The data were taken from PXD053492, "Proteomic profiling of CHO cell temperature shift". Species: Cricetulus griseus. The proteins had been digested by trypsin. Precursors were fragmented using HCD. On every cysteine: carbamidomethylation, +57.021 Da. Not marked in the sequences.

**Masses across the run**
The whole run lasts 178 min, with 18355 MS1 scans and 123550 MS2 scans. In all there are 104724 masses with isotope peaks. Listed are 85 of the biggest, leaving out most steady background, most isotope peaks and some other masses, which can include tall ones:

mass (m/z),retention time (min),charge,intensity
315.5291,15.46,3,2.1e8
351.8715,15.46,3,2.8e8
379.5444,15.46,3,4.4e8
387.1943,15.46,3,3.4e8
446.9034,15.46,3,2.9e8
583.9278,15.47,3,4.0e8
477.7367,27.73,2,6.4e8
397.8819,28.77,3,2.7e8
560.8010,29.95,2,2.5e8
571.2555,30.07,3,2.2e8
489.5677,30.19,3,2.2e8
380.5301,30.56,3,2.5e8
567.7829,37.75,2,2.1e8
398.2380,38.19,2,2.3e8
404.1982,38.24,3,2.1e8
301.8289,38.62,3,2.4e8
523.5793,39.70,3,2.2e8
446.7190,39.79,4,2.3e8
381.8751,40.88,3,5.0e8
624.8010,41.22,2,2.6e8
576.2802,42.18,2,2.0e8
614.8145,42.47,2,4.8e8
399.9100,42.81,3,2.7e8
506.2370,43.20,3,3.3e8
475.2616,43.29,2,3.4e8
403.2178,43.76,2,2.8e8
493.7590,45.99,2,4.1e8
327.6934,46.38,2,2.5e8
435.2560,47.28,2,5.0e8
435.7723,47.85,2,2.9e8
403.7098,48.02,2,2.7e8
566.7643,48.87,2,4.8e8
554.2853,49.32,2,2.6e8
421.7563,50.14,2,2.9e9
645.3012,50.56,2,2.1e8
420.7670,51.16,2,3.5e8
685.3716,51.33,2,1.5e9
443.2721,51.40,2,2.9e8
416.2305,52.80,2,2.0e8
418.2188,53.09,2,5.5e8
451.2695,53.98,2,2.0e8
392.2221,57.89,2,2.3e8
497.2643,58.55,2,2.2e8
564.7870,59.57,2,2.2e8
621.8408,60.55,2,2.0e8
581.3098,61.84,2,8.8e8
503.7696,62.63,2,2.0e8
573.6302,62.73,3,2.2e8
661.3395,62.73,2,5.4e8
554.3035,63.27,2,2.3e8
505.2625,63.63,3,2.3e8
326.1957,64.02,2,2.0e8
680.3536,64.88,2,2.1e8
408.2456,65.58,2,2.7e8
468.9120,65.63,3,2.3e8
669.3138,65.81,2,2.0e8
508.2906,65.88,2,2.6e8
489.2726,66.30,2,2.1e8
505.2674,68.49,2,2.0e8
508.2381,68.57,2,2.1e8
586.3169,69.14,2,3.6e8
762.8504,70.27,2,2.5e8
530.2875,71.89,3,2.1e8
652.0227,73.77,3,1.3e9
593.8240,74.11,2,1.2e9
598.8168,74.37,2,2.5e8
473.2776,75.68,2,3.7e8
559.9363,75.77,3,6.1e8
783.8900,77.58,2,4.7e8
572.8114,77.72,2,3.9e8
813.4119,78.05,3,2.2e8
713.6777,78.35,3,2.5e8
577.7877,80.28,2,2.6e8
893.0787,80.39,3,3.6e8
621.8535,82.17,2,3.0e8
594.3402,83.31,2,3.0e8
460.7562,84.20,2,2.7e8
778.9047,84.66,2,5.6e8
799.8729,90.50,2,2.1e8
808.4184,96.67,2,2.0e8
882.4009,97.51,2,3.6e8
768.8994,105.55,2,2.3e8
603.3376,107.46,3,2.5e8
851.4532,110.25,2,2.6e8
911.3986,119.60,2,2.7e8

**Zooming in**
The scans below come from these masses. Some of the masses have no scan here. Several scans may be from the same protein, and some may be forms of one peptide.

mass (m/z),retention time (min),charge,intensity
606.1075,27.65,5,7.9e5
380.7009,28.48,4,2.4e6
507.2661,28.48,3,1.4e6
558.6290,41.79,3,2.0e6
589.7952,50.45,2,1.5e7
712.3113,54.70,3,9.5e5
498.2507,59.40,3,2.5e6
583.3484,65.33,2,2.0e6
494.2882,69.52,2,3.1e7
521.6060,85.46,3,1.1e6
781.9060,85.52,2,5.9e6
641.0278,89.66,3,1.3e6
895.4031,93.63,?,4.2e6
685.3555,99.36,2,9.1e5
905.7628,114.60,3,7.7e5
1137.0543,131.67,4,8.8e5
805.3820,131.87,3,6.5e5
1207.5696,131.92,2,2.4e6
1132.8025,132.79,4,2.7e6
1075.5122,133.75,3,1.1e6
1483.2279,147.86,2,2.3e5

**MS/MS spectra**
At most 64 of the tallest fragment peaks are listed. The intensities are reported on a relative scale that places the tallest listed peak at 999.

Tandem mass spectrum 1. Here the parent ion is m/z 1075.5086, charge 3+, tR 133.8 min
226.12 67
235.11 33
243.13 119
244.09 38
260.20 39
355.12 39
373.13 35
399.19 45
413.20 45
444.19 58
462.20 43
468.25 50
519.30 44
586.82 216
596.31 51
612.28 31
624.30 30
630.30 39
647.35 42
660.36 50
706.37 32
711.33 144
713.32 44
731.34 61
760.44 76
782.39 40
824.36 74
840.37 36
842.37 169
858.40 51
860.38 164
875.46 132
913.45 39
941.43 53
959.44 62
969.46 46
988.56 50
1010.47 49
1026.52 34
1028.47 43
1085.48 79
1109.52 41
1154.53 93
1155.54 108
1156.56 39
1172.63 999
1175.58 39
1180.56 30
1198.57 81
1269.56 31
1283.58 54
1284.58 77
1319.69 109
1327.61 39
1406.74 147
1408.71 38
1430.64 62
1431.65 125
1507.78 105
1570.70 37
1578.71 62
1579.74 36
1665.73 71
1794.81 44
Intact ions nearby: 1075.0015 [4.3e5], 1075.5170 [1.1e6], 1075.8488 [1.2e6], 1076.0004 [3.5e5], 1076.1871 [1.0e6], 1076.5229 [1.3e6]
Matched peaks:
260.20,y2
519.30,y4
647.35,y5
760.44,y6
875.46,y7
988.56,y8
1172.63,y10
586.82,y10++
1319.69,y11
660.36,y11++
1406.74,y12
1507.78,y13
462.20,b4
630.30,b6
731.34,b7
860.38,b8
1085.48,b10
1198.57,b11
1327.61,b12
1570.70,b14
444.19,b4-H2O
612.28,b6-H2O
713.32,b7-H2O
842.37,b8-H2O
1180.56,b11-H2O
226.12,int(PQ)
235.11,int(SF)
244.09,int(QD)
355.12,int(EQD-H2O)
373.13,int(EQD)
399.19,int(PATE)
413.20,int(PSID)
468.25,int(EPQI)
596.31,int(PQIEQ)
624.30,int(PATEPQ)
711.33,int(PQIEQD)
What it could be:
#1 TLSCPATEPQIEQDFTSFPSIDLQQMLK (90%)
Another precursor seems to contribute: IEIESFFEGEDFSETLTR/2 at m/z 1074.99, with b2 243.13, y6 706.37, y10 1154.53, y11 1283.58, y12 1430.64

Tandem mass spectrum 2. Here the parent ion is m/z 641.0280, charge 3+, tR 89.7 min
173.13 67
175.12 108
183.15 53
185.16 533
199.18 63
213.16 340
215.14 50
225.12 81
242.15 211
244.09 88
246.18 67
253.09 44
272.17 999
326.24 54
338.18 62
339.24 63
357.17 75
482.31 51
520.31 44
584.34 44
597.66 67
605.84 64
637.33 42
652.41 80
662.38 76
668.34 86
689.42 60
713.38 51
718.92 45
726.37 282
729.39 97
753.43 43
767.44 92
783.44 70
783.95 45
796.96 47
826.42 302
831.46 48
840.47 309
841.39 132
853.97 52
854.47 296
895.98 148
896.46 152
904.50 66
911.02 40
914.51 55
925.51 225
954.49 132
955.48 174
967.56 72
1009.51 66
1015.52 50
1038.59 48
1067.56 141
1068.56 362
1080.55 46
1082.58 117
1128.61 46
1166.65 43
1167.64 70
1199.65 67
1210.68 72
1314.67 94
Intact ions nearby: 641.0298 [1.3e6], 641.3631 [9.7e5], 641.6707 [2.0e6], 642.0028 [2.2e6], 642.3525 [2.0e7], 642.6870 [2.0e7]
Matched peaks:
246.18,y2
173.13,y3++
482.31,y4
652.41,y6
767.44,y7
854.47,y8
967.56,y9
1082.58,y10
1210.68,y11
605.84,y11++
662.38,y12++
718.92,y13++
783.44,y14++
840.47,y15++
904.50,y16++
242.15,b2
831.46,y15-H2O++
895.98,y16-NH3++
225.12,b2-NH3
338.18,b3-H2O
What it could be:
#1 LQNEILKDLSDGIHVVK (99%)

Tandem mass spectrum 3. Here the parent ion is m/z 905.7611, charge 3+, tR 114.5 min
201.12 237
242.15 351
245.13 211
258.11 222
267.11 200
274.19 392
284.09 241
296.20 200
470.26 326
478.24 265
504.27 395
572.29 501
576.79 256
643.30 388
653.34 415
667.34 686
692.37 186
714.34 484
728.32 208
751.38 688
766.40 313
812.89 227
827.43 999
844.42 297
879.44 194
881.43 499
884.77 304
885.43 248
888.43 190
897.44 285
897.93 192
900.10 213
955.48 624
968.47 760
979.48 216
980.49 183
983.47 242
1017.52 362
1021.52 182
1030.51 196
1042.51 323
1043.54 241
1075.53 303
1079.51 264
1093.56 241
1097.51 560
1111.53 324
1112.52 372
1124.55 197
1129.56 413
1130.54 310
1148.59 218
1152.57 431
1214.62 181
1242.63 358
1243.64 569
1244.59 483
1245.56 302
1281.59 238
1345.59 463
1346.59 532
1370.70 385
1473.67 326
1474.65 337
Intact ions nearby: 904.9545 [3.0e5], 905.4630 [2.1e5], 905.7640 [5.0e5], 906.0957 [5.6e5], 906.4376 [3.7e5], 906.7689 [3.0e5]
Matched peaks:
274.19,y2
504.27,y4
667.34,y5
766.40,y6
881.43,y7
968.47,y8
1097.51,y9
1345.59,y11
1473.67,y12
643.30,b5
714.34,b6
827.43,b7
955.48,b8
478.24,b8++
1042.51,b9
1129.56,b10
1242.63,b11
1370.70,b12
1079.51,y9-H2O
1281.59,y11-CH4SO
728.32,y12-H2O++
1111.53,b10-H2O
1112.52,b10-NH3
900.10,prec-NH3+++
201.12,int(SL)
242.15,int(LQ)
1346.59,y11 M+1
What it could be:
#1 ERDIEALQSSLQTM[Oxidation]ESDVYTEVR (99%)

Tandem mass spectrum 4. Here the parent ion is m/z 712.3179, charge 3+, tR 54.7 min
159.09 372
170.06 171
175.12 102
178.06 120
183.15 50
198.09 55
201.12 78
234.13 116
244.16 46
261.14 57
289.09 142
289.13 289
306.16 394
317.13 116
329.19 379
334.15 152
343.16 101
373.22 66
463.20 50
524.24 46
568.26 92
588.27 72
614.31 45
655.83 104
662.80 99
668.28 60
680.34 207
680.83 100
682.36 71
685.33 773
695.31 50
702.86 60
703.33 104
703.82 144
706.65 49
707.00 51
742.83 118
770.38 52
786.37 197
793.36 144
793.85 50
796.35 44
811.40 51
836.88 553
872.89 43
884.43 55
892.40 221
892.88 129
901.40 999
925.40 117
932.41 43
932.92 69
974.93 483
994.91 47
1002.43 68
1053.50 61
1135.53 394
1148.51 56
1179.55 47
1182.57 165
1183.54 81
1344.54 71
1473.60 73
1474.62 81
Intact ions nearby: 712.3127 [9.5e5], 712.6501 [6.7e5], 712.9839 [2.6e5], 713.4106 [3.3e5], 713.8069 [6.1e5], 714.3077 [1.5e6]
Matched peaks:
175.12,y1
329.19,y3
588.27,y6
685.33,y7
343.16,y7++
786.37,y8
742.83,y14++
793.36,y15++
836.88,y16++
901.40,y17++
974.93,y18++
334.15,b2
463.20,b3
892.40,y17-H2O++
892.88,y17-NH3++
306.16,a2
706.65,prec-NH3+++
159.09,imm(W)
What it could be:
#1 WFESTDSRNPETPSGDGPR (99%)

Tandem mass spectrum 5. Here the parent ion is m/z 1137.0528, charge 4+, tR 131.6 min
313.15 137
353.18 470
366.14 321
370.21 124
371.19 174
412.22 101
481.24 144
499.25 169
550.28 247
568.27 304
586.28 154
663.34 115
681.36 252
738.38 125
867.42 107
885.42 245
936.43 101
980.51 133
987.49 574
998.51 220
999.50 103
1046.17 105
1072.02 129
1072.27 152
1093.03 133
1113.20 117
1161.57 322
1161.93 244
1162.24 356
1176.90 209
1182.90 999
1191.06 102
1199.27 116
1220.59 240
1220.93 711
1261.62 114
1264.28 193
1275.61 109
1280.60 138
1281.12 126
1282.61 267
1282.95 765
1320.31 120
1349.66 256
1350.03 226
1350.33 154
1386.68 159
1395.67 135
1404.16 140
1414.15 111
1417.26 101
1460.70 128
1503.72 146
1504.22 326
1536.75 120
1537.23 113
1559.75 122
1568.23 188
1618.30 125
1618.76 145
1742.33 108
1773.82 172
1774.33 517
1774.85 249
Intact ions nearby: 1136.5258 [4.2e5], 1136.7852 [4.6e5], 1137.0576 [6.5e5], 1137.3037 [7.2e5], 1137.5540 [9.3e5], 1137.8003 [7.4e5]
Matched peaks:
987.49,y8
936.43,y16++
1093.03,y19++
1161.57,y20++
1275.61,y22++
1404.16,y24++
1460.70,y25++
1504.22,y26++
1046.17,y27+++
1618.30,y28++
1774.33,y31++
1220.93,y32+++
1282.95,y34+++
1349.66,y36+++
371.19,b3
499.25,b4
586.28,b5
885.42,b8
998.51,b9
1281.12,b23++
1395.67,y24-NH3++
1559.75,y27-H2O++
353.18,b3-H2O
481.24,b4-H2O
568.27,b5-H2O
681.36,b6-H2O
738.38,b7-H2O
867.42,b8-H2O
980.51,b9-H2O
313.15,int(PNT)
370.21,int(LQQ)
412.22,int(PNTV)
What it could be:
#1 ELQQSLGELPNTVESLQEQ[Deamidated]VHSLLSQDHAQAM[Oxidation]PPQDFLDR (70%)
#2 ELQQSLGELPNTVESLQ[Deamidated]EQVHSLLSQDHAQAM[Oxidation]PPQDFLDR (10%)

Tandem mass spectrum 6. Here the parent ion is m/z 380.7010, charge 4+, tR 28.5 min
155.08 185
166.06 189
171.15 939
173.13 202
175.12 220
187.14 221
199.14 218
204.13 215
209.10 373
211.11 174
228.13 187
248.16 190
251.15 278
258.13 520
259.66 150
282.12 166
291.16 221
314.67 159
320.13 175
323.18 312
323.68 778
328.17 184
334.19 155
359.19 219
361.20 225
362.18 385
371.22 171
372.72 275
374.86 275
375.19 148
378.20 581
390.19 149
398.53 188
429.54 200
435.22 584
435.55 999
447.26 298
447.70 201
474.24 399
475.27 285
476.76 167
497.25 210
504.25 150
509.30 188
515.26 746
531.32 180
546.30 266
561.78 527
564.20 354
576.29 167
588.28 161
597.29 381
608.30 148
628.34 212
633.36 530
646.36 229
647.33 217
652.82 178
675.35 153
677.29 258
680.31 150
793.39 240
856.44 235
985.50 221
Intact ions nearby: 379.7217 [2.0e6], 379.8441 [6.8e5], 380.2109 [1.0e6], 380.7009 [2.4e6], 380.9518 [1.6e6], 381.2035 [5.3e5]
Matched peaks:
204.13,y2
291.16,y3
378.20,y4
515.26,y5
258.13,y5++
628.34,y6
314.67,y6++
371.22,y7++
856.44,y8
985.50,y9
561.78,y10++
374.86,y10+++
597.29,y11++
398.53,y11+++
474.24,y13+++
199.14,b2
390.19,b7++
497.25,y5-H2O
652.82,y12-NH3++
171.15,a2
What it could be:
#1 VVQAHEDIIHSSGK (99%)

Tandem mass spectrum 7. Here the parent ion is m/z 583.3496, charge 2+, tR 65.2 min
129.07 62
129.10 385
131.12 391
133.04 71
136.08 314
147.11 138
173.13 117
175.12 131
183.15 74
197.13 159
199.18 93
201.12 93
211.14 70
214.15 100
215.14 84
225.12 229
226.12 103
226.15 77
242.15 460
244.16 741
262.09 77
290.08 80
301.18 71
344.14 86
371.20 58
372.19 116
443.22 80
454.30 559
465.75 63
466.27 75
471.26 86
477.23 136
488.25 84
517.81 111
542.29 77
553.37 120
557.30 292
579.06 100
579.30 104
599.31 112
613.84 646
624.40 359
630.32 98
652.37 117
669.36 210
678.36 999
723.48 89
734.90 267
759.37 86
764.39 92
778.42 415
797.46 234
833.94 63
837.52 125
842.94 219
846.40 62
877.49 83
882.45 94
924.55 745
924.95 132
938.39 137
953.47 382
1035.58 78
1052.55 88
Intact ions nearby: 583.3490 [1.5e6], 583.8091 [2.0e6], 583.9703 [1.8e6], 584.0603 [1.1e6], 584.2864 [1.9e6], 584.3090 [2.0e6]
Matched peaks:
147.11,y1
244.16,y2
454.30,y4
553.37,y5
624.40,y6
723.48,y7
837.52,y8
924.55,y9
242.15,b2
542.29,b5
129.10,y1-H2O
226.15,y2-H2O
1035.58,y10-NH3
517.81,y10-H2O++
225.12,b2-NH3
214.15,a2
372.19,int(SNVA)
What it could be:
#1 LQSNVAVPIPK (99%)

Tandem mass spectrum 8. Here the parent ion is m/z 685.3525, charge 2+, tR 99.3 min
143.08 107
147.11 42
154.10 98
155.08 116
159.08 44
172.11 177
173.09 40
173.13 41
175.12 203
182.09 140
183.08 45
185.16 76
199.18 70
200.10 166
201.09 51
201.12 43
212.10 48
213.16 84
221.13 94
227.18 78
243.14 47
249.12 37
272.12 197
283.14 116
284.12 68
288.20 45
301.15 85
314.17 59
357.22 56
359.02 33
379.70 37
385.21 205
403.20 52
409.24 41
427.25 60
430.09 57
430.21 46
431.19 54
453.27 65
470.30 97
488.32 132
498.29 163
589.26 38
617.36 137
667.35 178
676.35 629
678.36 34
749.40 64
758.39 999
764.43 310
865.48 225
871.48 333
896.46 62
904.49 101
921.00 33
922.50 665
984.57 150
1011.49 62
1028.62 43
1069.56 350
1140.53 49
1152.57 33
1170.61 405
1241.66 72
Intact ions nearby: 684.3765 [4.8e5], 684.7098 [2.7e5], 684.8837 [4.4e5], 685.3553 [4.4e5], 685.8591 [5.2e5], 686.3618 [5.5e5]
Matched peaks:
175.12,y1
288.20,y2
488.32,y4
617.36,y5
764.43,y6
865.48,y7
922.50,y8
1069.56,y9
1170.61,y10
1241.66,y11
200.10,b2
301.15,b3
904.49,y8-H2O
182.09,b2-H2O
183.08,b2-NH3
283.14,b3-H2O
284.12,b3-NH3
430.21,b4-H2O
431.19,b4-NH3
589.26,b6-NH3
172.11,a2
676.35,prec-H2O++
155.08,int(AT-H2O)
159.08,int(GT)
173.09,int(AT)
173.13,int(SI-CO)
199.18,int(IL-CO)
201.12,int(SI)
221.13,int(TF-CO)
227.18,int(IL)
249.12,int(TF)
What it could be:
#1 QATFGTFESILR (99%)

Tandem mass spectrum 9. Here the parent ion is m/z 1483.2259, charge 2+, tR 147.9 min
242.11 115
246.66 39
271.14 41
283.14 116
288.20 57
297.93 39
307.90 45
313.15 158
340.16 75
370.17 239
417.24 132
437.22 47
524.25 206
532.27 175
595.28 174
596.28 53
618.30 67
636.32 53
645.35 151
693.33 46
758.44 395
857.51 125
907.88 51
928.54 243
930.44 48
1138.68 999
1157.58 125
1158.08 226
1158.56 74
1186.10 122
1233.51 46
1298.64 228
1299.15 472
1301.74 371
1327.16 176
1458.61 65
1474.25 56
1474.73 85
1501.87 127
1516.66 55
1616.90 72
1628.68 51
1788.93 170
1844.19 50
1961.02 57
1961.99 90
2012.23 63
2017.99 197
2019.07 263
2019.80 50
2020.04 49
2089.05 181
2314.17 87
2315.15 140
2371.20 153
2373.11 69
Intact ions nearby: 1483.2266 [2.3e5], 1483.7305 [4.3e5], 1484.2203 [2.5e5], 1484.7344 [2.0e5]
Matched peaks:
288.20,y2
417.24,y3
532.27,y4
645.35,y5
758.44,y6
857.51,y7
928.54,y8
1138.68,y10
1301.74,y11
1501.87,y13
1616.90,y14
1788.93,y16
2017.99,y19
2089.05,y20
2314.17,y23
1157.58,y23++
2371.20,y24
1186.10,y24++
1298.64,y27++
1327.16,y28++
242.11,b3
313.15,b4
370.17,b5
524.25,b7
595.28,b8
930.44,b13-H2O
1474.73,prec-NH3++
283.14,int(AGPG)
437.22,int(PGAGPG)
1158.08,y23++ M+1
1299.15,y27++ M+1
What it could be:
#1 [Acetyl]-AGAAGPGAGPGAAGGDGDDSLYPIAVLIDELR (99%)

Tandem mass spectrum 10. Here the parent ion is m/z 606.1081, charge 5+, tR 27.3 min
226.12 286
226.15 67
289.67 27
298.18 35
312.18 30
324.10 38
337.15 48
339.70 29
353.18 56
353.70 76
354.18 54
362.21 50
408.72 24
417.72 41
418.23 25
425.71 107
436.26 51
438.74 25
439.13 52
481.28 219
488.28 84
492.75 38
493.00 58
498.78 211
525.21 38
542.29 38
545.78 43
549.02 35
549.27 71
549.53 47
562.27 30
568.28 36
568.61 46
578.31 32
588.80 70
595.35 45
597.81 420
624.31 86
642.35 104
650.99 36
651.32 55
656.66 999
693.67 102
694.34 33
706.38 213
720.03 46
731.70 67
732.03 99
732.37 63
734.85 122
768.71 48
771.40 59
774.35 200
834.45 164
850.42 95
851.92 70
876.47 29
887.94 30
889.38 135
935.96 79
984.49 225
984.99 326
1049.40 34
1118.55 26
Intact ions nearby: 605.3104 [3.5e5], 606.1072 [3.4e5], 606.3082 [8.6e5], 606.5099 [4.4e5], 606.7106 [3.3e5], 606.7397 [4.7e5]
Matched peaks:
312.18,y2
425.71,y7++
734.85,y12++
851.92,y14++
568.28,y14+++
935.96,y16++
624.31,y16+++
984.49,y17++
656.66,y17+++
731.70,y19+++
226.15,b2
481.28,b5
289.67,b6++
706.38,b7
353.70,b7++
834.45,b8
417.72,b8++
408.72,b8-H2O++
771.40,b15-NH3++
226.12,int(PQ)
353.18,int(PPSA)
568.61,y14+++ M+1
984.99,y17++ M+1
What it could be:
#1 KPPSAPQQPQPPAPHPQQQHPQNQAHR (90%)

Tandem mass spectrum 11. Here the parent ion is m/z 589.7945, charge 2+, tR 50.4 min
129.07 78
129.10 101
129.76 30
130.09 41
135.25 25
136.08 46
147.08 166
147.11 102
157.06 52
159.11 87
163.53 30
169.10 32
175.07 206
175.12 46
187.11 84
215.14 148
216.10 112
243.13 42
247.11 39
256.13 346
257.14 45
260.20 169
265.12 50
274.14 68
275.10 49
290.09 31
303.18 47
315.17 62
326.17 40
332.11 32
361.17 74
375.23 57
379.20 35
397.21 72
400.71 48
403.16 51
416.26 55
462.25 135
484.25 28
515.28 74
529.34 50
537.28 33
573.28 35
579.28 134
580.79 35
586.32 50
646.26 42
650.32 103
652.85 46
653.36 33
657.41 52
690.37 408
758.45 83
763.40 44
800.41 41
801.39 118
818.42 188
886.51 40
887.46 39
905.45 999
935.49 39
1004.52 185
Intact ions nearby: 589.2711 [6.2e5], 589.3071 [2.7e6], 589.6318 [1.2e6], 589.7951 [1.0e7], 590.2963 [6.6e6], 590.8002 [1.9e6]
Matched peaks:
147.11,y1
260.20,y2
375.23,y3
462.25,y4
690.37,y6
818.42,y7
905.45,y8
1004.52,y9
175.07,b2
274.14,b3
361.17,b4
129.10,y1-H2O
130.09,y1-NH3
573.28,y5-H2O
800.41,y7-H2O
801.39,y7-NH3
400.71,y7-H2O++
887.46,y8-H2O
537.28,y10-H2O++
157.06,b2-H2O
256.13,b3-H2O
147.08,a2
580.79,prec-H2O++
159.11,int(SV-CO)
169.10,int(SV-H2O)
187.11,int(SV)
216.10,int(SQ)
332.11,int(ESD)
What it could be:
#1 SSVSQVESDLK (99%)
Another precursor seems to contribute: EITALAPSTM[Oxidation]K/2 at m/z 589.31, with b2 243.13, y5 579.28, y6 650.32, y7 763.40, y9 935.49

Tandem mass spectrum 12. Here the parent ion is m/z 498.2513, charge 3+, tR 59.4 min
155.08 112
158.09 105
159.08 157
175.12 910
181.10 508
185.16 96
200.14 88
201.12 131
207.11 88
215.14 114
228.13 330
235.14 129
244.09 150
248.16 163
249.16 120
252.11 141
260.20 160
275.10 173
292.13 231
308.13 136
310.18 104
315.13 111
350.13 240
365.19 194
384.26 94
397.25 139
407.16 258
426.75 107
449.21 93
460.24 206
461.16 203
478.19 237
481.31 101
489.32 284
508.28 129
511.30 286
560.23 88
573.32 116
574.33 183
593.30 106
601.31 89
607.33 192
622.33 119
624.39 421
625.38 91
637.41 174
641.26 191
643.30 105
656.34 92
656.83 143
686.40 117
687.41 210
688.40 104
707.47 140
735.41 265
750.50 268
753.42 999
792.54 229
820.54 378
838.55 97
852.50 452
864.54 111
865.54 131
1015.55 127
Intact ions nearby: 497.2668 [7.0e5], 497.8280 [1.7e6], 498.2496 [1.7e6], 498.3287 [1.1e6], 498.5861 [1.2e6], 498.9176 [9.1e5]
Matched peaks:
260.20,y2
397.25,y3
511.30,y4
624.39,y5
753.42,y6
852.50,y7
426.75,y7++
1015.55,y8
508.28,y8++
601.31,y10++
292.13,b2
407.16,b3
478.19,b4
641.26,b5
735.41,y6-H2O
656.34,y11-H2O++
656.83,y11-NH3++
275.10,b2-NH3
461.16,b4-NH3
315.13,int(QDA)
350.13,int(DAY)
365.19,int(LNH)
What it could be:
#1 YQDAYVELNHIK (99%)
Another precursor seems to contribute: SGYLLPDTK/2 at m/z 497.26, with y2 248.16, b3 308.13, y4 460.24, y5 573.32, y6 686.40

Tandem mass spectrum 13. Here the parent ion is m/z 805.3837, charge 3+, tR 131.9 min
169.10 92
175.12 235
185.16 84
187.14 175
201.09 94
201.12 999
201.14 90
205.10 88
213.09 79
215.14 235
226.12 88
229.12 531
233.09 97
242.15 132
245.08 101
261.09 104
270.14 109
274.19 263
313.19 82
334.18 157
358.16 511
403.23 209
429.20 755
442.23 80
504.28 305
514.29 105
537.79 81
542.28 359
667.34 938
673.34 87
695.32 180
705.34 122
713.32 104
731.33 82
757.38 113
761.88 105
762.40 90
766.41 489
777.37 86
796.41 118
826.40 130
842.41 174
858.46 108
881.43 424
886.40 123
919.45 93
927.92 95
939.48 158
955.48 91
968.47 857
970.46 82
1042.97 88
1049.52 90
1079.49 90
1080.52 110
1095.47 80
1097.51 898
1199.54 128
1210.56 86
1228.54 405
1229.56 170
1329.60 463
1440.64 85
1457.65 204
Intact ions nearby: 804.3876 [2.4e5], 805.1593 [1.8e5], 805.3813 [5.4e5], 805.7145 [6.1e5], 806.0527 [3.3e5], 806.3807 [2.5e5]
Against scan 3, the neutral mass is about 301.13 Da lighter. Recurring here: that scan's y2, y4, y5, y6, y7, y8 and y9.
Matched peaks:
175.12,y1
274.19,y2
403.23,y3
504.28,y4
667.34,y5
334.18,y5++
766.41,y6
881.43,y7
968.47,y8
1097.51,y9
1228.54,y10
1329.60,y11
1457.65,y12
229.12,b2
358.16,b3
429.20,b4
542.28,b5
757.38,b7
1079.49,y9-H2O
1210.56,y10-H2O
1440.64,y12-NH3
927.92,y16-H2O++
826.40,b8-H2O
939.48,b9-H2O
201.12,a2
514.29,a5
201.09,int(EA)
205.10,int(TM-CO)
233.09,int(TM)
242.15,int(LQ)
261.09,int(ME)
313.19,int(ALQ)
442.23,int(EALQ)
What it could be:
#1 DIEALQSSLQTMESDVYTEVR (99%)

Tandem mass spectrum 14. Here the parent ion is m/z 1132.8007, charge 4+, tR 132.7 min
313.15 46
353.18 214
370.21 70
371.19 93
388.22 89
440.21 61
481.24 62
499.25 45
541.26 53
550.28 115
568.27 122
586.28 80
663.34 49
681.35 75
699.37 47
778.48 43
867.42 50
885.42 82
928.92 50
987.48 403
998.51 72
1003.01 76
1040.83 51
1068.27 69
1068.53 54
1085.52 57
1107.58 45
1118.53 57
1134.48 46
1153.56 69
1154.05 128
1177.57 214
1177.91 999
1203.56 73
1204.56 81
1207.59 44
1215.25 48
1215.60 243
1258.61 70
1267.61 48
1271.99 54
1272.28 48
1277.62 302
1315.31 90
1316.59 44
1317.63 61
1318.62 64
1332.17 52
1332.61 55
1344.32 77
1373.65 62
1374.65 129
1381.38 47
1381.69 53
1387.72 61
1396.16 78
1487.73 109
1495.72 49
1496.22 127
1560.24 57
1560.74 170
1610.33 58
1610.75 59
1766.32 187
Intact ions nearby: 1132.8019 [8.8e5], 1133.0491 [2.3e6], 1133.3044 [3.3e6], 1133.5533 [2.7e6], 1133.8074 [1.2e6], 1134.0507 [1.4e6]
Matched peaks:
987.48,y8
1118.53,y9
1317.63,y11
1153.56,y20++
1495.72,y26++
1560.24,y27++
1177.57,y31+++
1215.25,y32+++
371.19,b3
499.25,b4
586.28,b5
699.37,b6
885.42,b8
998.51,b9
1258.61,y22-NH3++
353.18,b3-H2O
481.24,b4-H2O
568.27,b5-H2O
681.35,b6-H2O
867.42,b8-H2O
1215.60,b22-NH3++
313.15,int(PNT)
370.21,int(LQQ)
541.26,int(PNTVE)
1496.22,y26++ M+1
1560.74,y27++ M+1
What it could be:
#1 ELQQSLGELPNTVESLQEQVHSLLSQDHAQAMPPQDFLDR (90%)

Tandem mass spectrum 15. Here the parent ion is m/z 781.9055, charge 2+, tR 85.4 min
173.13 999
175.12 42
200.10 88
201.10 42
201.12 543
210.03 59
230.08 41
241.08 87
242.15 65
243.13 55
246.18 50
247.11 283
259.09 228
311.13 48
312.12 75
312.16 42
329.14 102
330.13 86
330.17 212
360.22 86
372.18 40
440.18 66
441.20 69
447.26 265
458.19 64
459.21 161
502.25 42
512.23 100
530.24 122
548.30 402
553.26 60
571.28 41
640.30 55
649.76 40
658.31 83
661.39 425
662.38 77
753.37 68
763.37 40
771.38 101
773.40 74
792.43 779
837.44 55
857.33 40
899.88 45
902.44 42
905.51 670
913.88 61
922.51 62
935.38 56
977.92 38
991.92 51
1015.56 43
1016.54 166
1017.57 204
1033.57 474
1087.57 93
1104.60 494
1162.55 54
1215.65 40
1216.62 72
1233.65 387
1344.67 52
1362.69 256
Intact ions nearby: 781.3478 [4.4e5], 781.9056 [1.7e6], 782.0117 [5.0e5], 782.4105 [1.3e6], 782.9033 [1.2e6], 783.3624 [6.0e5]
Matched peaks:
246.18,y2
360.22,y3
447.26,y4
548.30,y5
661.39,y6
792.43,y7
905.51,y8
1033.57,y9
1104.60,y10
1233.65,y11
1362.69,y12
201.12,b2
330.17,b3
459.21,b4
530.24,b5
658.31,b6
771.38,b7
902.44,b8
1015.56,y9-H2O
1016.54,y9-NH3
1087.57,y10-NH3
1215.65,y11-H2O
1216.62,y11-NH3
1344.67,y12-H2O
312.16,b3-H2O
441.20,b4-H2O
512.23,b5-H2O
640.30,b6-H2O
753.37,b7-H2O
173.13,a2
773.40,prec-NH3++
200.10,int(AQ)
241.08,int(EE-H2O)
242.15,int(QL)
243.13,int(LE)
259.09,int(EE)
311.13,int(EAQ-H2O)
312.12,int(EEA-H2O)
329.14,int(EAQ)
330.13,int(EEA)
372.18,int(LEE)
458.19,int(EEAQ)
What it could be:
#1 SLEEAQLMLTSNVK (99%)

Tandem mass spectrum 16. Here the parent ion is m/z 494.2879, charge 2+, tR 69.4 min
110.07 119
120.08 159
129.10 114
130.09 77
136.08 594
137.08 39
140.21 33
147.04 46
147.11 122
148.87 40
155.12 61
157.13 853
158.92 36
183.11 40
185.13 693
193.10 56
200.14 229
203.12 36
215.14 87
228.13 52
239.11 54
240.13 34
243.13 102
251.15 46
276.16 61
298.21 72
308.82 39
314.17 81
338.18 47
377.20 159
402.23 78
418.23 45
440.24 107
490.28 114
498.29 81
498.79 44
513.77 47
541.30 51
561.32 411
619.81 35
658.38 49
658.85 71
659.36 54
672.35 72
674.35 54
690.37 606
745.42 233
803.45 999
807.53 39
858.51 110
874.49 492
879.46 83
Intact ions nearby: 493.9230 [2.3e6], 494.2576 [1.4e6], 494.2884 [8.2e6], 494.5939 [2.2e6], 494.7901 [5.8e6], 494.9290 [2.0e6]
Matched peaks:
147.11,y1
276.16,y2
377.20,y3
490.28,y4
561.32,y5
690.37,y6
803.45,y7
402.23,y7++
874.49,y8
185.13,b2
298.21,b3
498.29,b5
129.10,y1-H2O
130.09,y1-NH3
672.35,y6-H2O
157.13,a2
215.14,int(LT)
243.13,int(LE)
314.17,int(ALE)
What it could be:
#1 LALEALTEK (99%)

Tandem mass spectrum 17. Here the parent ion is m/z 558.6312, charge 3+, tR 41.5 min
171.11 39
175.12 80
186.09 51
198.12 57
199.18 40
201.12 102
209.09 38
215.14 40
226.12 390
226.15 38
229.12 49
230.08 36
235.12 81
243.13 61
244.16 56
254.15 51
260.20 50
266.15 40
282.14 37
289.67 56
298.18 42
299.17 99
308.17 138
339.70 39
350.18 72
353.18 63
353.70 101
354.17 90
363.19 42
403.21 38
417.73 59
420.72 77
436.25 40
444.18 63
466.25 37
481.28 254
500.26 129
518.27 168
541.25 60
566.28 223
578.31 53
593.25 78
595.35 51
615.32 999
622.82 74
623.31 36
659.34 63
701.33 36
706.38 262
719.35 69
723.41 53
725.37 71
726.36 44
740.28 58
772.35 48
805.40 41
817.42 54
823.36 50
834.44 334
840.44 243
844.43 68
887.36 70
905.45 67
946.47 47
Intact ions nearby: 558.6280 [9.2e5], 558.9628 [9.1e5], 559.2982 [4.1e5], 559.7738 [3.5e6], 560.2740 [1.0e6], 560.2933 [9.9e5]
Compared with scan 10, the neutral mass is about 1352.63 Da lighter. Shared peaks include that scan's b2, b5, b6++, b7, b7++, b8 and b8++. Shifted by that mass, divided by the ion's charge: that scan's y17++ to 308.17 (y6++ here).
Matched peaks:
350.18,y3
518.27,y5
615.32,y6
308.17,y6++
840.44,y8
420.72,y8++
226.15,b2
481.28,b5
289.67,b6++
706.38,b7
353.70,b7++
834.44,b8
417.73,b8++
466.25,b9++
235.12,y2-H2O
403.21,y4-H2O
726.36,y7-NH3
817.42,b8-NH3
198.12,int(PQ-CO)
226.12,int(PQ)
266.15,int(PPA)
282.14,int(PPS)
353.18,int(PPSA)
354.17,int(PQQ)
500.26,int(PPAPH)
What it could be:
#1 KPPSAPQQPQPPAPHP (99%)

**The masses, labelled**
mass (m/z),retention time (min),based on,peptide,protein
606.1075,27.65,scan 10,KPPSAPQQPQPPAPHPQQQHPQNQAHR,Ckap4
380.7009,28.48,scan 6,VVQAHEDIIHSSGK,Cryz
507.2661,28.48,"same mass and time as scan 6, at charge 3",VVQAHEDIIHSSGK,Cryz
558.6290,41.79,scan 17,KPPSAPQQPQPPAPHP,Ckap4
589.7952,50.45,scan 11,SSVSQVESDLK,Ckap4
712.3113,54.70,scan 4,WFESTDSRNPETPSGDGPR,Triobp
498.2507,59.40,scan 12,YQDAYVELNHIK,Triobp
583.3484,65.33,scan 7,LQSNVAVPIPK,Cryz
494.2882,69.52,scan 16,LALEALTEK,Ckap4
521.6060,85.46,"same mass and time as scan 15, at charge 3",SLEEAQLMLTSNVK,Ckap4
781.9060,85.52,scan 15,SLEEAQLMLTSNVK,Ckap4
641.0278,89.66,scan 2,LQNEILKDLSDGIHVVK,Ckap4
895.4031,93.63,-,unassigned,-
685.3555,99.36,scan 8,QATFGTFESILR,Ckap4
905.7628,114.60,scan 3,ERDIEALQSSLQTM[Oxidation]ESDVYTEVR,Ckap4
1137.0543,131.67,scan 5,ELQQSLGELPNTVESLQEQ[Deamidated]VHSLLSQDHAQAM[Oxidation]PPQDFLDR (uncertain),"Ckap4, if the peptide is right"
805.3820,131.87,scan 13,DIEALQSSLQTMESDVYTEVR,Ckap4
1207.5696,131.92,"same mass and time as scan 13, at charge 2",DIEALQSSLQTMESDVYTEVR,Ckap4
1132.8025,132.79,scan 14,ELQQSLGELPNTVESLQEQVHSLLSQDHAQAMPPQDFLDR,Ckap4
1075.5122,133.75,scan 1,TLSCPATEPQIEQDFTSFPSIDLQQMLK,Poglut3
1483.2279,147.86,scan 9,[Acetyl]-AGAAGPGAGPGAAGGDGDDSLYPIAVLIDELR,Ppp2r1b

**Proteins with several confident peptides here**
- Scans 2, 3, 8, 10, 11, 13, 14, 15, 16 and 17: 10 peptides of Cytoskeleton-associated protein 4 isoform X2 (Ckap4, A0A9J7F639). These scans cover residues 35-61, 145-156, 186-202, 284-306, 327-335, 450-503 and 512-522 of its 573 residues. Scan 5 may belong here too.
- Scans 4 and 12: 2 peptides of TRIO and F-actin binding protein (Triobp, A0A3L7I2H0). These scans cover residues 252-270 and 583-594 of its 627 residues.
- Scans 6 and 7: 2 peptides of Quinone oxidoreductase (Cryz, A0A061INT9). These scans cover residues 24-34 and 308-321 of its 329 residues.